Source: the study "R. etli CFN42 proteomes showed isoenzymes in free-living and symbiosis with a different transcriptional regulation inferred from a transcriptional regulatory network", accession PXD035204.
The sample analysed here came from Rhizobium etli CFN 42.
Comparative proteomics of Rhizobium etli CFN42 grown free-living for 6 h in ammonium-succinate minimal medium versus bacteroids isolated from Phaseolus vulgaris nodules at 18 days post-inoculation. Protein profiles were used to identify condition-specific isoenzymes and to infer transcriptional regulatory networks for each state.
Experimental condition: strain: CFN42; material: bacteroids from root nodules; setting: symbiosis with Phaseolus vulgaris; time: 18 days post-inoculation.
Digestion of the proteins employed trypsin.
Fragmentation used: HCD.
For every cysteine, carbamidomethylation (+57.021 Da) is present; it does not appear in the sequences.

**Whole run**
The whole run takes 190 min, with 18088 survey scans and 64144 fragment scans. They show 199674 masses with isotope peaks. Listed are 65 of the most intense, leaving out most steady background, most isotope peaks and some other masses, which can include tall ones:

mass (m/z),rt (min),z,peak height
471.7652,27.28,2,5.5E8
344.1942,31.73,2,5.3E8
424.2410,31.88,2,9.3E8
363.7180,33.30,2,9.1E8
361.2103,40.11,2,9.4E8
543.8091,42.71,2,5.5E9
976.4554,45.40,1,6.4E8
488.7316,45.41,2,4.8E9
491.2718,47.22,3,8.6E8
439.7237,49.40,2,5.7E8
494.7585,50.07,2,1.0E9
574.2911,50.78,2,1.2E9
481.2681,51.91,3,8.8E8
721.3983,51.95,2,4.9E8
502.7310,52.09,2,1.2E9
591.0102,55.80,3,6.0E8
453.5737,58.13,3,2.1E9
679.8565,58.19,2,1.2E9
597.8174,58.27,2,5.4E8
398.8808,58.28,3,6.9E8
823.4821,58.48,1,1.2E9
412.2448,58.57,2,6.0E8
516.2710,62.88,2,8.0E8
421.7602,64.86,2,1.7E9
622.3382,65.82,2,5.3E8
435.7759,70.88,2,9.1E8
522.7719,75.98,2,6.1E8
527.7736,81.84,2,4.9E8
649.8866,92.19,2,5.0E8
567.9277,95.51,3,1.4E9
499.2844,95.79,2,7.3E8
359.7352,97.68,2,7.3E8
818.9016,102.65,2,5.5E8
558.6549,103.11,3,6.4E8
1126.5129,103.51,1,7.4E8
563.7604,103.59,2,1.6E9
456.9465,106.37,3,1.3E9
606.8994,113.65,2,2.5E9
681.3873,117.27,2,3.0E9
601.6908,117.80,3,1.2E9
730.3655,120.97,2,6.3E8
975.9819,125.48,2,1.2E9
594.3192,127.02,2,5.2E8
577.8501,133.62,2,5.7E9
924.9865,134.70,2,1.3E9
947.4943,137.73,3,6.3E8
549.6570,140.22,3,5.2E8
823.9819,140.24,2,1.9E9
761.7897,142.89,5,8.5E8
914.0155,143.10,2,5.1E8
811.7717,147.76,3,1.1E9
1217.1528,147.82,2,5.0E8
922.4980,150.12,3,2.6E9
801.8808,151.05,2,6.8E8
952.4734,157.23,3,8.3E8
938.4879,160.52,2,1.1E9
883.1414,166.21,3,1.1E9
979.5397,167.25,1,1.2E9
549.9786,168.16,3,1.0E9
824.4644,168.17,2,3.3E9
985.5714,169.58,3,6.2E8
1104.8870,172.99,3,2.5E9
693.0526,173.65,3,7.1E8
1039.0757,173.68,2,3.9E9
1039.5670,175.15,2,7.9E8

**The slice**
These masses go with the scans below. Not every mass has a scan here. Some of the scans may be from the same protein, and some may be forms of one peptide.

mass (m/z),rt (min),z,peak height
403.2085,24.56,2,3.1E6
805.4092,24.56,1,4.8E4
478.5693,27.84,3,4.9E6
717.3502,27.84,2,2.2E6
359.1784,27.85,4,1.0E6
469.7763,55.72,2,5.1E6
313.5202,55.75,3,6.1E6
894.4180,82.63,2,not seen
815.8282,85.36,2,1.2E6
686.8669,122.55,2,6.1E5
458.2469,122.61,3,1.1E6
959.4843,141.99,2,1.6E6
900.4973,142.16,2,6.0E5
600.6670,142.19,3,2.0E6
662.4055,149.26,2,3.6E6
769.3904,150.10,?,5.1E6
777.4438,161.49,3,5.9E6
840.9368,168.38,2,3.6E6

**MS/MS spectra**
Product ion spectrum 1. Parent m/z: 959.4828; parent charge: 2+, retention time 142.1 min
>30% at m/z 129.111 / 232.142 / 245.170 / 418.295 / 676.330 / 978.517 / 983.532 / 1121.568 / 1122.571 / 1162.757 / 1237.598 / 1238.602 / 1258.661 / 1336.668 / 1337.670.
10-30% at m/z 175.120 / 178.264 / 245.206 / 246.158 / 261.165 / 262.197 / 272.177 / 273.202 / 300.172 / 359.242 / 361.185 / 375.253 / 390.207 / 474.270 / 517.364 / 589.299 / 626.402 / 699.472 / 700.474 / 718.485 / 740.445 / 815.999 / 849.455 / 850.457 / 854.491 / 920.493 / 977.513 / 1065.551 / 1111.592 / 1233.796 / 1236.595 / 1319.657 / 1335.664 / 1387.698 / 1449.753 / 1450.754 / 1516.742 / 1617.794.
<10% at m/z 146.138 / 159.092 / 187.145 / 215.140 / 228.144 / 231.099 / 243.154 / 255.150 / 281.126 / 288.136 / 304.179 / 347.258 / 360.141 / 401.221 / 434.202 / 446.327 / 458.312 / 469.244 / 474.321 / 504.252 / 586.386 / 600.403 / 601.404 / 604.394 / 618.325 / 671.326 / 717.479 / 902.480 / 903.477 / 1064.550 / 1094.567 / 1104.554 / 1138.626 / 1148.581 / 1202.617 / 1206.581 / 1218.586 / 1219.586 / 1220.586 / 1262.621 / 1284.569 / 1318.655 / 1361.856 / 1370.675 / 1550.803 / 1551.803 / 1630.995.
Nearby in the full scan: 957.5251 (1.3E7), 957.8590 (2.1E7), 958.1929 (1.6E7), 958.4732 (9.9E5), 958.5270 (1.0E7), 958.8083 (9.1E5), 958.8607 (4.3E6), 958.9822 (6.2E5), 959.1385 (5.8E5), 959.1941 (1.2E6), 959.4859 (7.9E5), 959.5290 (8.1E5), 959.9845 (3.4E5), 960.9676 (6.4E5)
Peak annotations:
immonium W 159.092
y1+ 175.120
y2-H2O+ 228.144
y2+ 246.158
a2+ 272.177
b2+ 300.172
y3+ 359.242
b3+ 401.221
y4+ 458.312
y6+ 626.402
y7+ 740.445
y8+ 854.491
y9+ 983.532
y10-NH3+ 1094.567
y10+ 1111.592
y11+ 1258.661
y12-NH3+ 1370.675
y12+ 1387.698
y13+ 1516.742
y14+ 1617.794
Putative IDs:
* WLTEEFQENNPAVIAR with an M+1 precursor - 99%
Protein: Probable 3-oxoadipate enol-lactone hydrolase/4-carboxymuconolactone decarboxylase protein (RHE_PF00194, Q2JZA1)

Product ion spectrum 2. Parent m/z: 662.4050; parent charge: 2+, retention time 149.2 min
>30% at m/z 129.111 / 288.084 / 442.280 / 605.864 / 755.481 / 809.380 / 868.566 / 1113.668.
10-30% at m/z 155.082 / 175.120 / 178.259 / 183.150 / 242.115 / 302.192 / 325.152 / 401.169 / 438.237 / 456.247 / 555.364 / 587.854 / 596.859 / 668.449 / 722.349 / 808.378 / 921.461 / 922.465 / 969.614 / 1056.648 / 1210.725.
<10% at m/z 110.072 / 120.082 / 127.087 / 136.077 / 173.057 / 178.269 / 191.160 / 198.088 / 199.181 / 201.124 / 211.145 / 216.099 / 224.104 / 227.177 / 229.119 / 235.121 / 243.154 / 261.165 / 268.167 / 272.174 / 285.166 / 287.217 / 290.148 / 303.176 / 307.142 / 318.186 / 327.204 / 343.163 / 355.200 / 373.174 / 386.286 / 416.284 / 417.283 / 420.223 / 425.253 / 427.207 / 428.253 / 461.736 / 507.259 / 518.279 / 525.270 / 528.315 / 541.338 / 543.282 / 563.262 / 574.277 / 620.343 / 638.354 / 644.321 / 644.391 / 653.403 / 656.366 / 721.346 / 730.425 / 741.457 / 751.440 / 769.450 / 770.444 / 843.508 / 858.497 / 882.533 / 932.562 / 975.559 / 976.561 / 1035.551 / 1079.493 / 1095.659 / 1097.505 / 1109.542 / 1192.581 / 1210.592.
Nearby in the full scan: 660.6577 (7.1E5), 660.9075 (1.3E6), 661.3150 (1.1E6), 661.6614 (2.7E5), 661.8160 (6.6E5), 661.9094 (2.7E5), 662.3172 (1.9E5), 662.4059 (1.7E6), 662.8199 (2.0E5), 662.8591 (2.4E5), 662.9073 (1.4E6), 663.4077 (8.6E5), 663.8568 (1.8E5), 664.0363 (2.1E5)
Peak annotations:
int PG-CO 127.087
int PG 155.082
y1+ 175.120
a2+ 183.150
int IL-CO 199.181
int LS 201.124
b2+ 211.145
int PGS-H2O 224.104
int IL 227.177
int PGS 242.115
b3+ 268.167
a4+ 327.204
int PGST 343.163
b4+ 355.200
y4-NH3+ 425.253
a5+ 428.253
b5-H2O+ 438.237
y4+ 442.280
b5+ 456.247
int PGSTLS 543.282
y5+ 555.364
y12-H2O++ 596.859
y12++ 605.864
b7-H2O+ 638.354
precursor-H2O++ 653.403
b7+ 656.366
y6+ 668.449
a8+ 741.457
b8-H2O+ 751.440
y7+ 755.481
b8+ 769.450
y8+ 868.566
b9+ 882.533
y9+ 969.614
y10+ 1056.648
y11-H2O+ 1095.659
y11+ 1113.668
y12+ 1210.725
Putative IDs:
* IPGSTLSILPGLR - 99%
Protein: Probable 3-oxoadipate enol-lactone hydrolase/4-carboxymuconolactone decarboxylase protein (RHE_PF00194, Q2JZA1)
Probable co-eluting peptide: DGDLLSFFHDR, 2+, precursor 661.31. Ions: b2+ 173.057, b3+ 288.084, y2+ 290.148, b4+ 401.169, y3+ 427.207, y4+ 574.277, y5+ 721.346, y6+ 808.378, y7+ 921.461

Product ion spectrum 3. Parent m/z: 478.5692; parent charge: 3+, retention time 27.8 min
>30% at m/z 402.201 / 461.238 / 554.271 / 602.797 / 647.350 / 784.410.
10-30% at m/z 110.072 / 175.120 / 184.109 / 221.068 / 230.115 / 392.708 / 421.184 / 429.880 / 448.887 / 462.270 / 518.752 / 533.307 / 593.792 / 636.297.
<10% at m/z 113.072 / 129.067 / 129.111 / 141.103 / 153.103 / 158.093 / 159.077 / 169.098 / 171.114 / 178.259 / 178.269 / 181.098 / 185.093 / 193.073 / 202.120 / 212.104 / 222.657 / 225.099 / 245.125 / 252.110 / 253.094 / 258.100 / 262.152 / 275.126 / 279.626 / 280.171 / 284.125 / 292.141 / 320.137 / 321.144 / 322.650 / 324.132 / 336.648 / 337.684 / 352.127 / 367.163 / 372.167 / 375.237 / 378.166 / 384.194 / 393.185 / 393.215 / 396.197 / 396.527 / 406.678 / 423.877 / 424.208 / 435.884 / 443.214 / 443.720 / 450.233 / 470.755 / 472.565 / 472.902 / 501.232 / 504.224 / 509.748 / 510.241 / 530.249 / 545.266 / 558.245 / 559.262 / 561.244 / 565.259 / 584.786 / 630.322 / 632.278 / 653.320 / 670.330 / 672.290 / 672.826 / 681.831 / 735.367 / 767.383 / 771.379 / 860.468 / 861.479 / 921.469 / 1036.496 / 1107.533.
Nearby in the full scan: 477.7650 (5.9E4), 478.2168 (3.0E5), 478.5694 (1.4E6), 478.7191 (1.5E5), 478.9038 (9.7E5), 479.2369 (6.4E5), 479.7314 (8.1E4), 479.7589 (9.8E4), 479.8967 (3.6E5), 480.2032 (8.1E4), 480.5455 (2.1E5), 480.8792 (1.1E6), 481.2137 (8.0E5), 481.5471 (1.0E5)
Peak annotations:
immonium H 110.072
b2+ 129.067
int PA-CO 141.103
y1-NH3+ 158.093
int GT 159.077
int PA 169.098
y1+ 175.120
a3+ 202.120
b3-H2O+ 212.104
int DH-CO 225.099
b3+ 230.115
y2-NH3+ 245.125
int HN 252.110
int DH 253.094
y2+ 262.152
int HH 275.126
int PAD 284.125
int ADH 324.132
y3+ 375.237
y7-NH3++ 384.194
y7++ 392.708
y11+++ 402.201
int PADH 421.184
y12+++ 435.884
y8++ 461.238
y4+ 462.270
precursor-H2O+++ 472.565
precursor-H2O+++ M+1 472.902
y9-H2O++ 509.748
y9-NH3++ 510.241
y9++ 518.752
y5+ 533.307
y10-H2O++ 545.266
y10++ 554.271
int PADHH 558.245
y11-H2O++ 593.792
y11++ 602.797
y6-NH3+ 630.322
b7-H2O+ 632.278
y6+ 647.350
y12++ 653.320
int PADHHN 672.290
y13-H2O++ 672.826
y13++ 681.831
y7-NH3+ 767.383
y7+ 784.410
y8+ 921.469
y9+ 1036.496
y10+ 1107.533
Putative IDs:
* AGTPADHHNASLSR - 99%
Protein: Probable 3-oxoadipate enol-lactone hydrolase/4-carboxymuconolactone decarboxylase protein (RHE_PF00194, Q2JZA1)

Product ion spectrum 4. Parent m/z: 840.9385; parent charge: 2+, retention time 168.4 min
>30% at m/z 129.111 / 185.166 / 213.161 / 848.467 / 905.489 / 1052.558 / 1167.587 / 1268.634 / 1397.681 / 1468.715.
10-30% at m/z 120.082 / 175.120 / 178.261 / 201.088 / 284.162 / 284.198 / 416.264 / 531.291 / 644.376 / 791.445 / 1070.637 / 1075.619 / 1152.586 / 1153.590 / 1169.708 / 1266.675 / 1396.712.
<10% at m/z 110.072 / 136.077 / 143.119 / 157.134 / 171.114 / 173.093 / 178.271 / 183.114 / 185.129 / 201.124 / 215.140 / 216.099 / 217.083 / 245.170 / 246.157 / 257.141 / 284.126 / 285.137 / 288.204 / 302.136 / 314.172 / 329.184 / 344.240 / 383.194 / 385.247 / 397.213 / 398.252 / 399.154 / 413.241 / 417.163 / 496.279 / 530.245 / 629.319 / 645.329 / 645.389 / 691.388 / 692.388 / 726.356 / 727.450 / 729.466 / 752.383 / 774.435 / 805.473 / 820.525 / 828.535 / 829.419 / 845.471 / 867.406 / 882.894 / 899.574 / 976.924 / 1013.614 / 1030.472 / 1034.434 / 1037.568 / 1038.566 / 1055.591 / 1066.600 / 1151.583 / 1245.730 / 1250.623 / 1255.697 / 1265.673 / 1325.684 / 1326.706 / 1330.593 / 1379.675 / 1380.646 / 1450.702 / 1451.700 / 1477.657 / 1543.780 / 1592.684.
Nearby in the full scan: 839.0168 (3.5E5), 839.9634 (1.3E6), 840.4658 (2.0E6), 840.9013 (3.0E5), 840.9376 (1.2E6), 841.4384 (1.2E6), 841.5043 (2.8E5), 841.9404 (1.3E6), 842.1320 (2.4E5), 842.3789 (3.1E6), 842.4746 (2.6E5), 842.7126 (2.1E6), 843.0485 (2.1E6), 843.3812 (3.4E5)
Peak annotations:
immonium F 120.082
int AE-CO 173.093
y1+ 175.120
a2+ 185.166
int AE 201.088
b2+ 213.161
int TD 217.083
int AET-H2O 284.126
b3+ 284.198
y2+ 288.204
int AET 302.136
int LAE 314.172
a4+ 385.247
y3-H2O+ 398.252
b4+ 413.241
y3+ 416.264
int AETD 417.163
b5-H2O+ 496.279
y4+ 531.291
b6+ 629.319
y5+ 644.376
y6+ 791.445
y7+ 848.467
y8+ 905.489
y9+ 1052.558
y10+ 1167.587
y11-H2O+ 1250.623
y11+ 1268.634
y12-H2O+ 1379.675
y12-NH3+ 1380.646
y12+ 1397.681
y13-H2O+ 1450.702
y13-NH3+ 1451.700
y13+ 1468.715
Putative IDs:
* VLAETDFGGFLDQIR - 99%
Protein: Probable 3-oxoadipate enol-lactone hydrolase/4-carboxymuconolactone decarboxylase protein (RHE_PF00194, Q2JZA1)
Probable co-eluting peptide: ALTNLVGNAVATIVVAR, 2+, precursor 841.50. Ions: b2+ 185.129, y2+ 246.157, y7+ 729.466, y8+ 828.535, y9+ 899.574, y10+ 1013.614, y11+ 1070.637, y12+ 1169.708

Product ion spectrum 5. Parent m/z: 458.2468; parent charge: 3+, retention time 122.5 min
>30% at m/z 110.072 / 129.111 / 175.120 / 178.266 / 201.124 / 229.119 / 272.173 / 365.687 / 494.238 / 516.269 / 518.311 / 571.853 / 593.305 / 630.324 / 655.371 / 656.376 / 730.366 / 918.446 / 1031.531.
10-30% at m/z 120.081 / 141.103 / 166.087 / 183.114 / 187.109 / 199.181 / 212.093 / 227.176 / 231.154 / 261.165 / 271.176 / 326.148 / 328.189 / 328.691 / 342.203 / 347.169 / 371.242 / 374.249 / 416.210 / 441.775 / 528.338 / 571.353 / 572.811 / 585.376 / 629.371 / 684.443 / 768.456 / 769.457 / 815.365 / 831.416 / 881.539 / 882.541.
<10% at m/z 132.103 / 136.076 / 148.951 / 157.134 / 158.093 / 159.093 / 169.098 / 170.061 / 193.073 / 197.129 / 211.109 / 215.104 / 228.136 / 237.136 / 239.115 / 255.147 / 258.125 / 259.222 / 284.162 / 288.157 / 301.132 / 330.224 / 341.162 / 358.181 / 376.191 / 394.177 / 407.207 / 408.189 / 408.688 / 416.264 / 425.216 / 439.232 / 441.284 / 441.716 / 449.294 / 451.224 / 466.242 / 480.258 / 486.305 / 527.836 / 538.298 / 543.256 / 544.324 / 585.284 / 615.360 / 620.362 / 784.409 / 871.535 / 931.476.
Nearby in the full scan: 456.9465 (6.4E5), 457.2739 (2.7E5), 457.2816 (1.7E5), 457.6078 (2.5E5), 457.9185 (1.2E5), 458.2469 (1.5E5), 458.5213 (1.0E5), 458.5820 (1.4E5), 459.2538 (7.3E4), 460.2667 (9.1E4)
Peak annotations:
immonium H 110.072
immonium F 120.081
y1-NH3+ 158.093
y1+ 175.120
int IL-CO 199.181
a2+ 201.124
b2-H2O+ 211.109
int IL 227.176
b2+ 229.119
int HV 237.136
int TH 239.115
int STH 326.148
b3+ 342.203
y3+ 347.169
y6++ 365.687
y7-H2O++ 407.207
y7++ 416.210
int STHV 425.216
int LSTH 439.232
y4+ 494.238
y9++ 516.269
y10++ 572.811
y5+ 593.305
y11++ 630.324
y6+ 730.366
y7+ 831.416
y8+ 918.446
y9+ 1031.531
Putative IDs:
* IDILSTHVFGDR - 99%
Protein: Magnesium transport protein CorA (corAch, Q2KBW5)

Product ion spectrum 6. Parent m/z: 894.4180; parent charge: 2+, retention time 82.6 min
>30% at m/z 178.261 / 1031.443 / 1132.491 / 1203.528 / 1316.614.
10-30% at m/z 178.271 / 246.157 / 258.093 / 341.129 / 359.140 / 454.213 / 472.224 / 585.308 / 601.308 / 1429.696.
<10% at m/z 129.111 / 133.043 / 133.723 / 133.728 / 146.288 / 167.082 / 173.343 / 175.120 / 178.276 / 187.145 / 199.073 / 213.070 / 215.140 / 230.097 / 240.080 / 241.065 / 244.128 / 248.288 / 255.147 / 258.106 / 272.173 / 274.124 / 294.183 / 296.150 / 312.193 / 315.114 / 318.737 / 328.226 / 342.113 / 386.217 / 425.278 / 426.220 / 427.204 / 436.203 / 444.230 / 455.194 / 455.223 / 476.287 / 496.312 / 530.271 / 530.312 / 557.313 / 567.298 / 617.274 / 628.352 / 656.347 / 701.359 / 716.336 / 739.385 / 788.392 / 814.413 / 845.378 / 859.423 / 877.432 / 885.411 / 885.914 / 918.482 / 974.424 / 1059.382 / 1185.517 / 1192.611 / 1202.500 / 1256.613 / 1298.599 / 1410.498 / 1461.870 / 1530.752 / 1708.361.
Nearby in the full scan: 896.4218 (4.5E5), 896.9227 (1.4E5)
Peak annotations:
a1+ 133.043
y1+ 175.120
int TL-CO 187.145
int TL 215.140
a2+ 230.097
b2-H2O+ 240.080
y2-NH3+ 255.147
b2+ 258.093
y2+ 272.173
int PTL-H2O 294.183
int PTL 312.193
int TLI 328.226
b3-H2O+ 341.129
b3+ 359.140
y3+ 386.217
int PTLI 425.278
a4+ 444.230
b4-H2O+ 454.213
b4+ 472.224
int PTLIA 496.312
y5+ 530.271
a5+ 557.313
b5-H2O+ 567.298
b5+ 585.308
y6+ 601.308
a6+ 628.352
b6+ 656.347
y7+ 716.336
b7-H2O+ 739.385
b8+ 814.413
y8+ 845.378
precursor-H2O++ 885.411
precursor-H2O++ M+1 885.914
y9+ 974.424
y10+ 1031.443
y11+ 1132.491
y12-H2O+ 1185.517
y12+ 1203.528
y13-H2O+ 1298.599
y13+ 1316.614
y14+ 1429.696
y15+ 1530.752
Putative IDs:
* CPTLIATGEEDAGSNPR - 99%
Protein: Probable 3-oxoadipate enol-lactone hydrolase/4-carboxymuconolactone decarboxylase protein (RHE_PF00194, Q2JZA1)

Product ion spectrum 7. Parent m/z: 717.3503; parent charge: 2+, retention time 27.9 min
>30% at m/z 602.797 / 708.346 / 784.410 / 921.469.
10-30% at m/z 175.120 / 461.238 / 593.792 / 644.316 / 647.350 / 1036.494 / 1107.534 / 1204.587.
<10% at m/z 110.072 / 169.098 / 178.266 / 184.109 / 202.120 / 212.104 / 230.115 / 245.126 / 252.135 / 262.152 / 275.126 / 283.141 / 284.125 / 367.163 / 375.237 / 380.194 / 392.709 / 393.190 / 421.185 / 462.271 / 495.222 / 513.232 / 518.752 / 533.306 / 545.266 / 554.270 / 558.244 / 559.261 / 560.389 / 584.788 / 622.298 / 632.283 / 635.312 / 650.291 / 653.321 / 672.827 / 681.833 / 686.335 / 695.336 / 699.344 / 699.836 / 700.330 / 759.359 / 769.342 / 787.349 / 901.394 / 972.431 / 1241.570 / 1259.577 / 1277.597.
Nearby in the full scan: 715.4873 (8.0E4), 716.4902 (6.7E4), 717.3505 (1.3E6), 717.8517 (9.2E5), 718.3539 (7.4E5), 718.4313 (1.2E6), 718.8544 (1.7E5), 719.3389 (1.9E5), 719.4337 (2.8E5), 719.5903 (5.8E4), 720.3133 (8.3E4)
Same neutral mass as scan 3, in a different charge state and at about the same time. Shared peaks include scan 3's y8++, y9+, y9++, y10+, y10++, y11++, y12++ and y13++.
Peak annotations:
immonium H 110.072
int PA 169.098
y1+ 175.120
a3+ 202.120
b3-H2O+ 212.104
b3+ 230.115
y2-NH3+ 245.126
y2+ 262.152
int HH 275.126
int PAD 284.125
y3+ 375.237
b5-H2O+ 380.194
y7++ 392.709
int PADH 421.185
y8++ 461.238
y4+ 462.271
b6-H2O+ 495.222
b6+ 513.232
y9++ 518.752
y5+ 533.306
y10-H2O++ 545.266
y10++ 554.270
int PADHH 558.244
y11-H2O++ 593.792
y11++ 602.797
a7+ 622.298
b7-H2O+ 632.283
y12-H2O++ 644.316
y6+ 647.350
b7+ 650.291
y12++ 653.321
y13-H2O++ 672.827
y13++ 681.833
precursor-H2O++ 708.346
a8+ 759.359
b8-H2O+ 769.342
y7+ 784.410
b8+ 787.349
b9+ 901.394
y8+ 921.469
b10+ 972.431
y9+ 1036.494
y10+ 1107.534
y11+ 1204.587
b13-H2O+ 1241.570
b13+ 1259.577
Putative IDs:
* AGTPADHHNASLSR - 99%
Protein: Probable 3-oxoadipate enol-lactone hydrolase/4-carboxymuconolactone decarboxylase protein (RHE_PF00194, Q2JZA1)

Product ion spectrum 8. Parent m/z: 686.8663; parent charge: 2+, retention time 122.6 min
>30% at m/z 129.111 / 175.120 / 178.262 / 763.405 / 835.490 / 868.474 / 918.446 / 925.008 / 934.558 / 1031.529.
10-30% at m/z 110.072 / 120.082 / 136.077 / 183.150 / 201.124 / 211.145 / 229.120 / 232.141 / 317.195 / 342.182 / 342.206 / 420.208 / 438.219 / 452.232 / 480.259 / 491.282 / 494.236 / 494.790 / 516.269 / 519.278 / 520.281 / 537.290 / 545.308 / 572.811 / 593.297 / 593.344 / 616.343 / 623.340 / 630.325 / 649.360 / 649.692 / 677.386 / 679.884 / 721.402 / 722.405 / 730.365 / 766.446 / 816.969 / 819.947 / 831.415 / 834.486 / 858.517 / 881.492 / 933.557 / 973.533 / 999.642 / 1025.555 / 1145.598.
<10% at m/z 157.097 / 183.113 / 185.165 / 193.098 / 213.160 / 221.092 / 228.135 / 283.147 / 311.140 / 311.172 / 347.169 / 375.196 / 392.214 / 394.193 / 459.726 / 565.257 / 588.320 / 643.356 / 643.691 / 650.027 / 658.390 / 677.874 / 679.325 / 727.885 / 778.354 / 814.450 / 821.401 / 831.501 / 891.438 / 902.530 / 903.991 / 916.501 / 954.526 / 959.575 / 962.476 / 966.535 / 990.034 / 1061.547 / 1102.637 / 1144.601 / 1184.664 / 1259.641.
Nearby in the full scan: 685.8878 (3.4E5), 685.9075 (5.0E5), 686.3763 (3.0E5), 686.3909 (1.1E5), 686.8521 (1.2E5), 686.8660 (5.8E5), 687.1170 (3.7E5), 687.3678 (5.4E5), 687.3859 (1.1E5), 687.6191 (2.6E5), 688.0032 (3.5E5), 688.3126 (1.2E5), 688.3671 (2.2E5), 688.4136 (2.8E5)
The same neutral mass as scan 5, at another charge and at about the same time. Recurring here: scan 5's y4+, y6+, y7+, y8+, y9+, y9++, y10++ and y11++.
Peak annotations:
immonium H 110.072
immonium F 120.082
y1+ 175.120
a2+ 201.124
b2+ 229.120
b3+ 342.206
y3+ 347.169
y8++ 459.726
y4+ 494.236
y9++ 516.269
y10++ 572.811
y11++ 630.325
y6+ 730.365
y7+ 831.415
y8+ 918.446
y9+ 1031.529
y11+ 1259.641
Putative IDs:
* IDILSTHVFGDR - 99%
Protein: Magnesium transport protein CorA (corAch, Q2KBW5)

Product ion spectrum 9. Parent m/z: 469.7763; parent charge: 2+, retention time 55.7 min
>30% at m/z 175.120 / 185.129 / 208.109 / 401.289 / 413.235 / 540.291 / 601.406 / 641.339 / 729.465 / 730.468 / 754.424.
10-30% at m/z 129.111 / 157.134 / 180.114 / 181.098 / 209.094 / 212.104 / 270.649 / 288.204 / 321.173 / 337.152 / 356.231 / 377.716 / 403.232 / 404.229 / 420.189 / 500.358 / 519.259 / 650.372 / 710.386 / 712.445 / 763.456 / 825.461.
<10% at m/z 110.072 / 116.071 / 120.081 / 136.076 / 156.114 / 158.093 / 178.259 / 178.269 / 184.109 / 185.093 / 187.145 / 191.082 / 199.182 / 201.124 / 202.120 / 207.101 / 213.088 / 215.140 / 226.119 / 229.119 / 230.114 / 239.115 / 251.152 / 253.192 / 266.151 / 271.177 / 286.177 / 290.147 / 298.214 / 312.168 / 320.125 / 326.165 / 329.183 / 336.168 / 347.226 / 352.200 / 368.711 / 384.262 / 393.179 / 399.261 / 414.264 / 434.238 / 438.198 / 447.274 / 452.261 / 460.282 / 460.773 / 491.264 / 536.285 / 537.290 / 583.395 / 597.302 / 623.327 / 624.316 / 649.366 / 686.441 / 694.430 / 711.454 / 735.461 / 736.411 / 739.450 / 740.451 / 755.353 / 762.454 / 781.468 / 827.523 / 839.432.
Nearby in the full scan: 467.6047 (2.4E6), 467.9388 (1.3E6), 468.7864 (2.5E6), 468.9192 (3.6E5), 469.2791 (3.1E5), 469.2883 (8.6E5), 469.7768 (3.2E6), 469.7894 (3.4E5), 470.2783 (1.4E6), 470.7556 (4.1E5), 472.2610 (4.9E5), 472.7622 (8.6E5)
Peak annotations:
immonium H 110.072
a2+ 157.134
y1-NH3+ 158.093
y1+ 175.120
b2+ 185.129
y4++ 270.649
int ALT 286.177
y2+ 290.147
b3+ 298.214
y5-H2O++ 312.168
y5++ 321.173
int LTH 352.200
y6-H2O++ 368.711
y6++ 377.716
b4+ 399.261
y3+ 403.232
y7-H2O++ 404.229
y7++ 413.235
precursor-H2O++ 460.773
y4+ 540.291
y5-H2O+ 623.327
y5-NH3+ 624.316
y5+ 641.339
y6-H2O+ 736.411
y6+ 754.424
y7+ 825.461
Putative IDs:
* LALTHLDR - 99%
Protein: Probable 3-oxoadipate enol-lactone hydrolase/4-carboxymuconolactone decarboxylase protein (RHE_PF00194, Q2JZA1)

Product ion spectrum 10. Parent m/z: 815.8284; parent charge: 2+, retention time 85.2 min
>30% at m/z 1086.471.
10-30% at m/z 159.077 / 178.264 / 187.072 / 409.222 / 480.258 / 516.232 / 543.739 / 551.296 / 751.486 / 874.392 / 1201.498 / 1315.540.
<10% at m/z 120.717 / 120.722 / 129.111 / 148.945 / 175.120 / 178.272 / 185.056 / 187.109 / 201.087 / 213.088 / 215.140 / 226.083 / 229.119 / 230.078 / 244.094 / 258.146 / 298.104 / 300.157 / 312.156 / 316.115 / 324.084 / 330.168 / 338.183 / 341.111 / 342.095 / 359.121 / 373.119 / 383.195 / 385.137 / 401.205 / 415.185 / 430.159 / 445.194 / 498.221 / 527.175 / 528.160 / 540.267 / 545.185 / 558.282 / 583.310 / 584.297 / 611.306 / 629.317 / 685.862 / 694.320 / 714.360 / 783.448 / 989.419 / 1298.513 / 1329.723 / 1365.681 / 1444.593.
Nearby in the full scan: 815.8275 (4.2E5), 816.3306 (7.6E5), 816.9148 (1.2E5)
Peak annotations:
a2+ 159.077
y1+ 175.120
b2+ 187.072
int AE 201.087
int DP 213.088
int EN-H2O 226.083
int ND 230.078
int EN 244.094
b3-H2O+ 298.104
b3+ 316.115
y2+ 338.183
int END-H2O 341.111
int END 359.121
int PDC 373.119
y3+ 409.222
b4+ 430.159
y4+ 480.258
b5-H2O+ 527.175
b5-NH3+ 528.160
y9++ 543.739
b5+ 545.185
y5+ 551.296
y6+ 714.360
y7+ 874.392
y8+ 989.419
y9+ 1086.471
y10+ 1201.498
y11-NH3+ 1298.513
y11+ 1315.540
y12+ 1444.593
Putative IDs:
* DAENDPDCYAAAYR - 99%
Protein: Probable 3-oxoadipate enol-lactone hydrolase/4-carboxymuconolactone decarboxylase protein (RHE_PF00194, Q2JZA1)

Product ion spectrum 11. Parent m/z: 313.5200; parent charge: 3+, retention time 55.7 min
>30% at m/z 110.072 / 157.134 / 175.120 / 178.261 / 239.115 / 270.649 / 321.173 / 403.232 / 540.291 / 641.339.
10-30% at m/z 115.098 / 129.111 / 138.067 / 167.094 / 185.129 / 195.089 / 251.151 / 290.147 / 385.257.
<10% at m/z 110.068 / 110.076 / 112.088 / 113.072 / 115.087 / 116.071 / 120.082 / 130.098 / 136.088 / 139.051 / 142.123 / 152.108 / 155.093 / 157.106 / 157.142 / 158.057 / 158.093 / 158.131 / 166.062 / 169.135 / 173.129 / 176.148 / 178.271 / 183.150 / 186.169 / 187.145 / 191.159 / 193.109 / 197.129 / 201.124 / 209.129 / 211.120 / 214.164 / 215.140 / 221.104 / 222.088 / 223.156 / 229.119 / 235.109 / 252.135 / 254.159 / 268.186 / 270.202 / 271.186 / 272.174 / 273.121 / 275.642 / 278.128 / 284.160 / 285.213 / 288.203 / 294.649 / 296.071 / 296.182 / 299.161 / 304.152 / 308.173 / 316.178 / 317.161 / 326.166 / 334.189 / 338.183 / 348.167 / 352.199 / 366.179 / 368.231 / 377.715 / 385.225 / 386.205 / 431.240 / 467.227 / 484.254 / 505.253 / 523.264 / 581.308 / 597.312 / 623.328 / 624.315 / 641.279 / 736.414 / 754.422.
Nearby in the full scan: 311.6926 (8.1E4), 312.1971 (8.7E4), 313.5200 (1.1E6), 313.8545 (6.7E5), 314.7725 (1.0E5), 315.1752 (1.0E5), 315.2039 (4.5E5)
Same neutral mass as scan 9, in a different charge state and at about the same time. The peaks in common include scan 9's y2+, y3+, y4+, y4++, y5+, y5++, y6+ and y6++.
Peak annotations:
immonium H 110.072
immonium R-NH3 112.088
a2+ 157.134
y1-NH3+ 158.093
y1+ 175.120
b2+ 185.129
int LT-CO 187.145
int LT-H2O 197.129
int LD-CO 201.124
int TH-CO 211.120
int LT 215.140
int TH-H2O 221.104
int HL-CO 223.156
int LD 229.119
int TH 239.115
int HL 251.151
y4++ 270.649
y2-NH3+ 273.121
y2+ 290.147
y5++ 321.173
int LTH-H2O 334.189
int LTH 352.199
int HLD 366.179
y6++ 377.715
y3-H2O+ 385.225
y3-NH3+ 386.205
y3+ 403.232
int THLD 467.227
y4-NH3+ 523.264
y4+ 540.291
y5-H2O+ 623.328
y5-NH3+ 624.315
y5+ 641.339
y6-H2O+ 736.414
y6+ 754.422
Putative IDs:
* LALTHLDR - 99%
Protein: Probable 3-oxoadipate enol-lactone hydrolase/4-carboxymuconolactone decarboxylase protein (RHE_PF00194, Q2JZA1)

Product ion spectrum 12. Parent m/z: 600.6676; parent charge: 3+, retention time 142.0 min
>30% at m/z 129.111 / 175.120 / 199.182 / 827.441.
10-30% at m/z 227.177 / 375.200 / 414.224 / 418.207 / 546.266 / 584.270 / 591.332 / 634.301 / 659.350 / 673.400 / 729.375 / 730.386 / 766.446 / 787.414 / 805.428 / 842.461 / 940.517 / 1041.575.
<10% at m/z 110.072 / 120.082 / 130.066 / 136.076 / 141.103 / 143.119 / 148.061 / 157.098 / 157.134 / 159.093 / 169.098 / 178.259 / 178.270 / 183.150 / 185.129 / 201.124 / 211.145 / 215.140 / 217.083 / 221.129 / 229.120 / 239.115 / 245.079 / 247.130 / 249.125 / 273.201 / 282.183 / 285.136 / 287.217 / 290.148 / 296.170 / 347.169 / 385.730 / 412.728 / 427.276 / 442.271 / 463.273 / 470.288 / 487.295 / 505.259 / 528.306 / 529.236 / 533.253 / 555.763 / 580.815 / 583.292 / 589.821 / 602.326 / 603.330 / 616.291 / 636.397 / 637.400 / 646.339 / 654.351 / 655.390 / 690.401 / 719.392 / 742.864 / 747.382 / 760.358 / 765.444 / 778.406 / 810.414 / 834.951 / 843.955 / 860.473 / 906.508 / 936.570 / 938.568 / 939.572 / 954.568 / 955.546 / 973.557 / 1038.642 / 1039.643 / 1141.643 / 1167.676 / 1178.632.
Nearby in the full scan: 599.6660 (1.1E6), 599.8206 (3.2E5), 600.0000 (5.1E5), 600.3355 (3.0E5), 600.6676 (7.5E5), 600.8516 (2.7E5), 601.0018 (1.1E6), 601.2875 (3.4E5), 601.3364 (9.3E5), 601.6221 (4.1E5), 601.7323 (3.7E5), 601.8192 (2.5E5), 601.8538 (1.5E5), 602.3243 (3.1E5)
Peak annotations:
immonium H 110.072
immonium F 120.082
int PA-CO 141.103
int AI-CO 157.134
int PA 169.098
y1+ 175.120
int IP-CO 183.150
int AI 185.129
a2+ 199.182
int IP 211.145
int LT 215.140
int TF-CO 221.129
b2+ 227.177
int HT 239.115
int TF 249.125
int IPA 282.183
int FH 285.136
y2+ 290.148
y7++ 414.224
y3+ 418.207
y4-NH3+ 529.236
int TFFH 533.253
y4+ 546.266
y10-H2O++ 580.815
y10++ 589.821
y11-H2O++ 654.351
y5+ 659.350
y6+ 730.386
y13-H2O++ 778.406
y13++ 787.414
y7-NH3+ 810.414
y7+ 827.441
y14-H2O++ 834.951
b7-H2O+ 842.461
y14++ 843.955
b7+ 860.473
y8+ 940.517
b8-H2O+ 955.546
b8+ 973.557
y9+ 1041.575
b10+ 1141.643
y10+ 1178.632
Putative IDs:
* LLTFFHTIPAIQQDR - 99%
Protein: Magnesium transport protein CorA (corAch, Q2KBW5)

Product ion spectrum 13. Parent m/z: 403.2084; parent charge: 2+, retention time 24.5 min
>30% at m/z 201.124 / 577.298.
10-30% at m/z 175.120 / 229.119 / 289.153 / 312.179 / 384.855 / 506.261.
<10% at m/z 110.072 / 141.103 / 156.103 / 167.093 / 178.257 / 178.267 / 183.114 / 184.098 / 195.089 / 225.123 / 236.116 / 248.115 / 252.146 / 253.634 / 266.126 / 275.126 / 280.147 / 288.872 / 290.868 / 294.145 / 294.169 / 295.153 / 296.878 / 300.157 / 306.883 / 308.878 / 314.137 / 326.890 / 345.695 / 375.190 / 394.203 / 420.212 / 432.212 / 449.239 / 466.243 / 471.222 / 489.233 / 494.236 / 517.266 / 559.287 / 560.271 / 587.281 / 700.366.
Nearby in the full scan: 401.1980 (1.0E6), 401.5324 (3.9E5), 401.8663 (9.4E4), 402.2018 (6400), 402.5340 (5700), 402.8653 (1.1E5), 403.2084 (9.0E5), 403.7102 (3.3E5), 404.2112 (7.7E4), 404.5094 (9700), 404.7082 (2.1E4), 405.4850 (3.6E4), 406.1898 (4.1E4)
Peak annotations:
immonium H 110.072
int GH-CO 167.093
y1+ 175.120
int GH 195.089
a2+ 201.124
b2+ 229.119
y4++ 253.634
int AGH 266.126
int HH 275.126
y5++ 289.153
y2-H2O+ 294.169
y2-NH3+ 295.153
b3+ 300.157
y2+ 312.179
y6++ 345.695
precursor-H2O++ 394.203
y3-NH3+ 432.212
y3+ 449.239
a5+ 466.243
y4-NH3+ 489.233
b5+ 494.236
y4+ 506.261
y5-NH3+ 560.271
y5+ 577.298
Putative IDs:
* DIAGHHR - 99%
Protein: Magnesium transport protein CorA (corAch, Q2KBW5)

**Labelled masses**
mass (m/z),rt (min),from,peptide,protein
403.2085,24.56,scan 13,DIAGHHR,corAch
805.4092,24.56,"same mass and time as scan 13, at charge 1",DIAGHHR,corAch
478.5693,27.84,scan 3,AGTPADHHNASLSR,Probable 3-oxoadipate enol-lactone hydrolase/4-carboxymuconolactone decarboxylase protein (Q2JZA1)
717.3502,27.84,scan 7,AGTPADHHNASLSR,Probable 3-oxoadipate enol-lactone hydrolase/4-carboxymuconolactone decarboxylase protein (Q2JZA1)
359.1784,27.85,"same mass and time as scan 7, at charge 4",AGTPADHHNASLSR,Probable 3-oxoadipate enol-lactone hydrolase/4-carboxymuconolactone decarboxylase protein (Q2JZA1)
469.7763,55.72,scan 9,LALTHLDR,Probable 3-oxoadipate enol-lactone hydrolase/4-carboxymuconolactone decarboxylase protein (Q2JZA1)
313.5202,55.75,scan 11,LALTHLDR,Probable 3-oxoadipate enol-lactone hydrolase/4-carboxymuconolactone decarboxylase protein (Q2JZA1)
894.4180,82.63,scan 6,CPTLIATGEEDAGSNPR,Probable 3-oxoadipate enol-lactone hydrolase/4-carboxymuconolactone decarboxylase protein (Q2JZA1)
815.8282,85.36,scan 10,DAENDPDCYAAAYR,Probable 3-oxoadipate enol-lactone hydrolase/4-carboxymuconolactone decarboxylase protein (Q2JZA1)
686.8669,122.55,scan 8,IDILSTHVFGDR,corAch
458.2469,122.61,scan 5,IDILSTHVFGDR,corAch
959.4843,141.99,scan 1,WLTEEFQENNPAVIAR with an M+1 precursor,Probable 3-oxoadipate enol-lactone hydrolase/4-carboxymuconolactone decarboxylase protein (Q2JZA1)
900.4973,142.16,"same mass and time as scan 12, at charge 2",LLTFFHTIPAIQQDR,corAch
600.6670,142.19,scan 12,LLTFFHTIPAIQQDR,corAch
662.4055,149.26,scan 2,IPGSTLSILPGLR,Probable 3-oxoadipate enol-lactone hydrolase/4-carboxymuconolactone decarboxylase protein (Q2JZA1)
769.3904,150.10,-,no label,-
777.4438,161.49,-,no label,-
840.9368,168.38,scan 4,VLAETDFGGFLDQIR,Probable 3-oxoadipate enol-lactone hydrolase/4-carboxymuconolactone decarboxylase protein (Q2JZA1)

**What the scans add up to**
- Scans 1, 2, 3, 4, 6, 7, 9, 10 and 11: 7 peptides of Probable 3-oxoadipate enol-lactone hydrolase/4-carboxymuconolactone decarboxylase protein (RHE_PF00194, Q2JZA1). These scans cover residues 105-112, 142-171, 176-221 and 230-242 of its 269 residues.
- Scans 5, 8, 12 and 13: 3 peptides of Magnesium transport protein CorA (corAch, Q2KBW5). These scans cover residues 159-170, 187-193 and 208-222 of its 328 residues.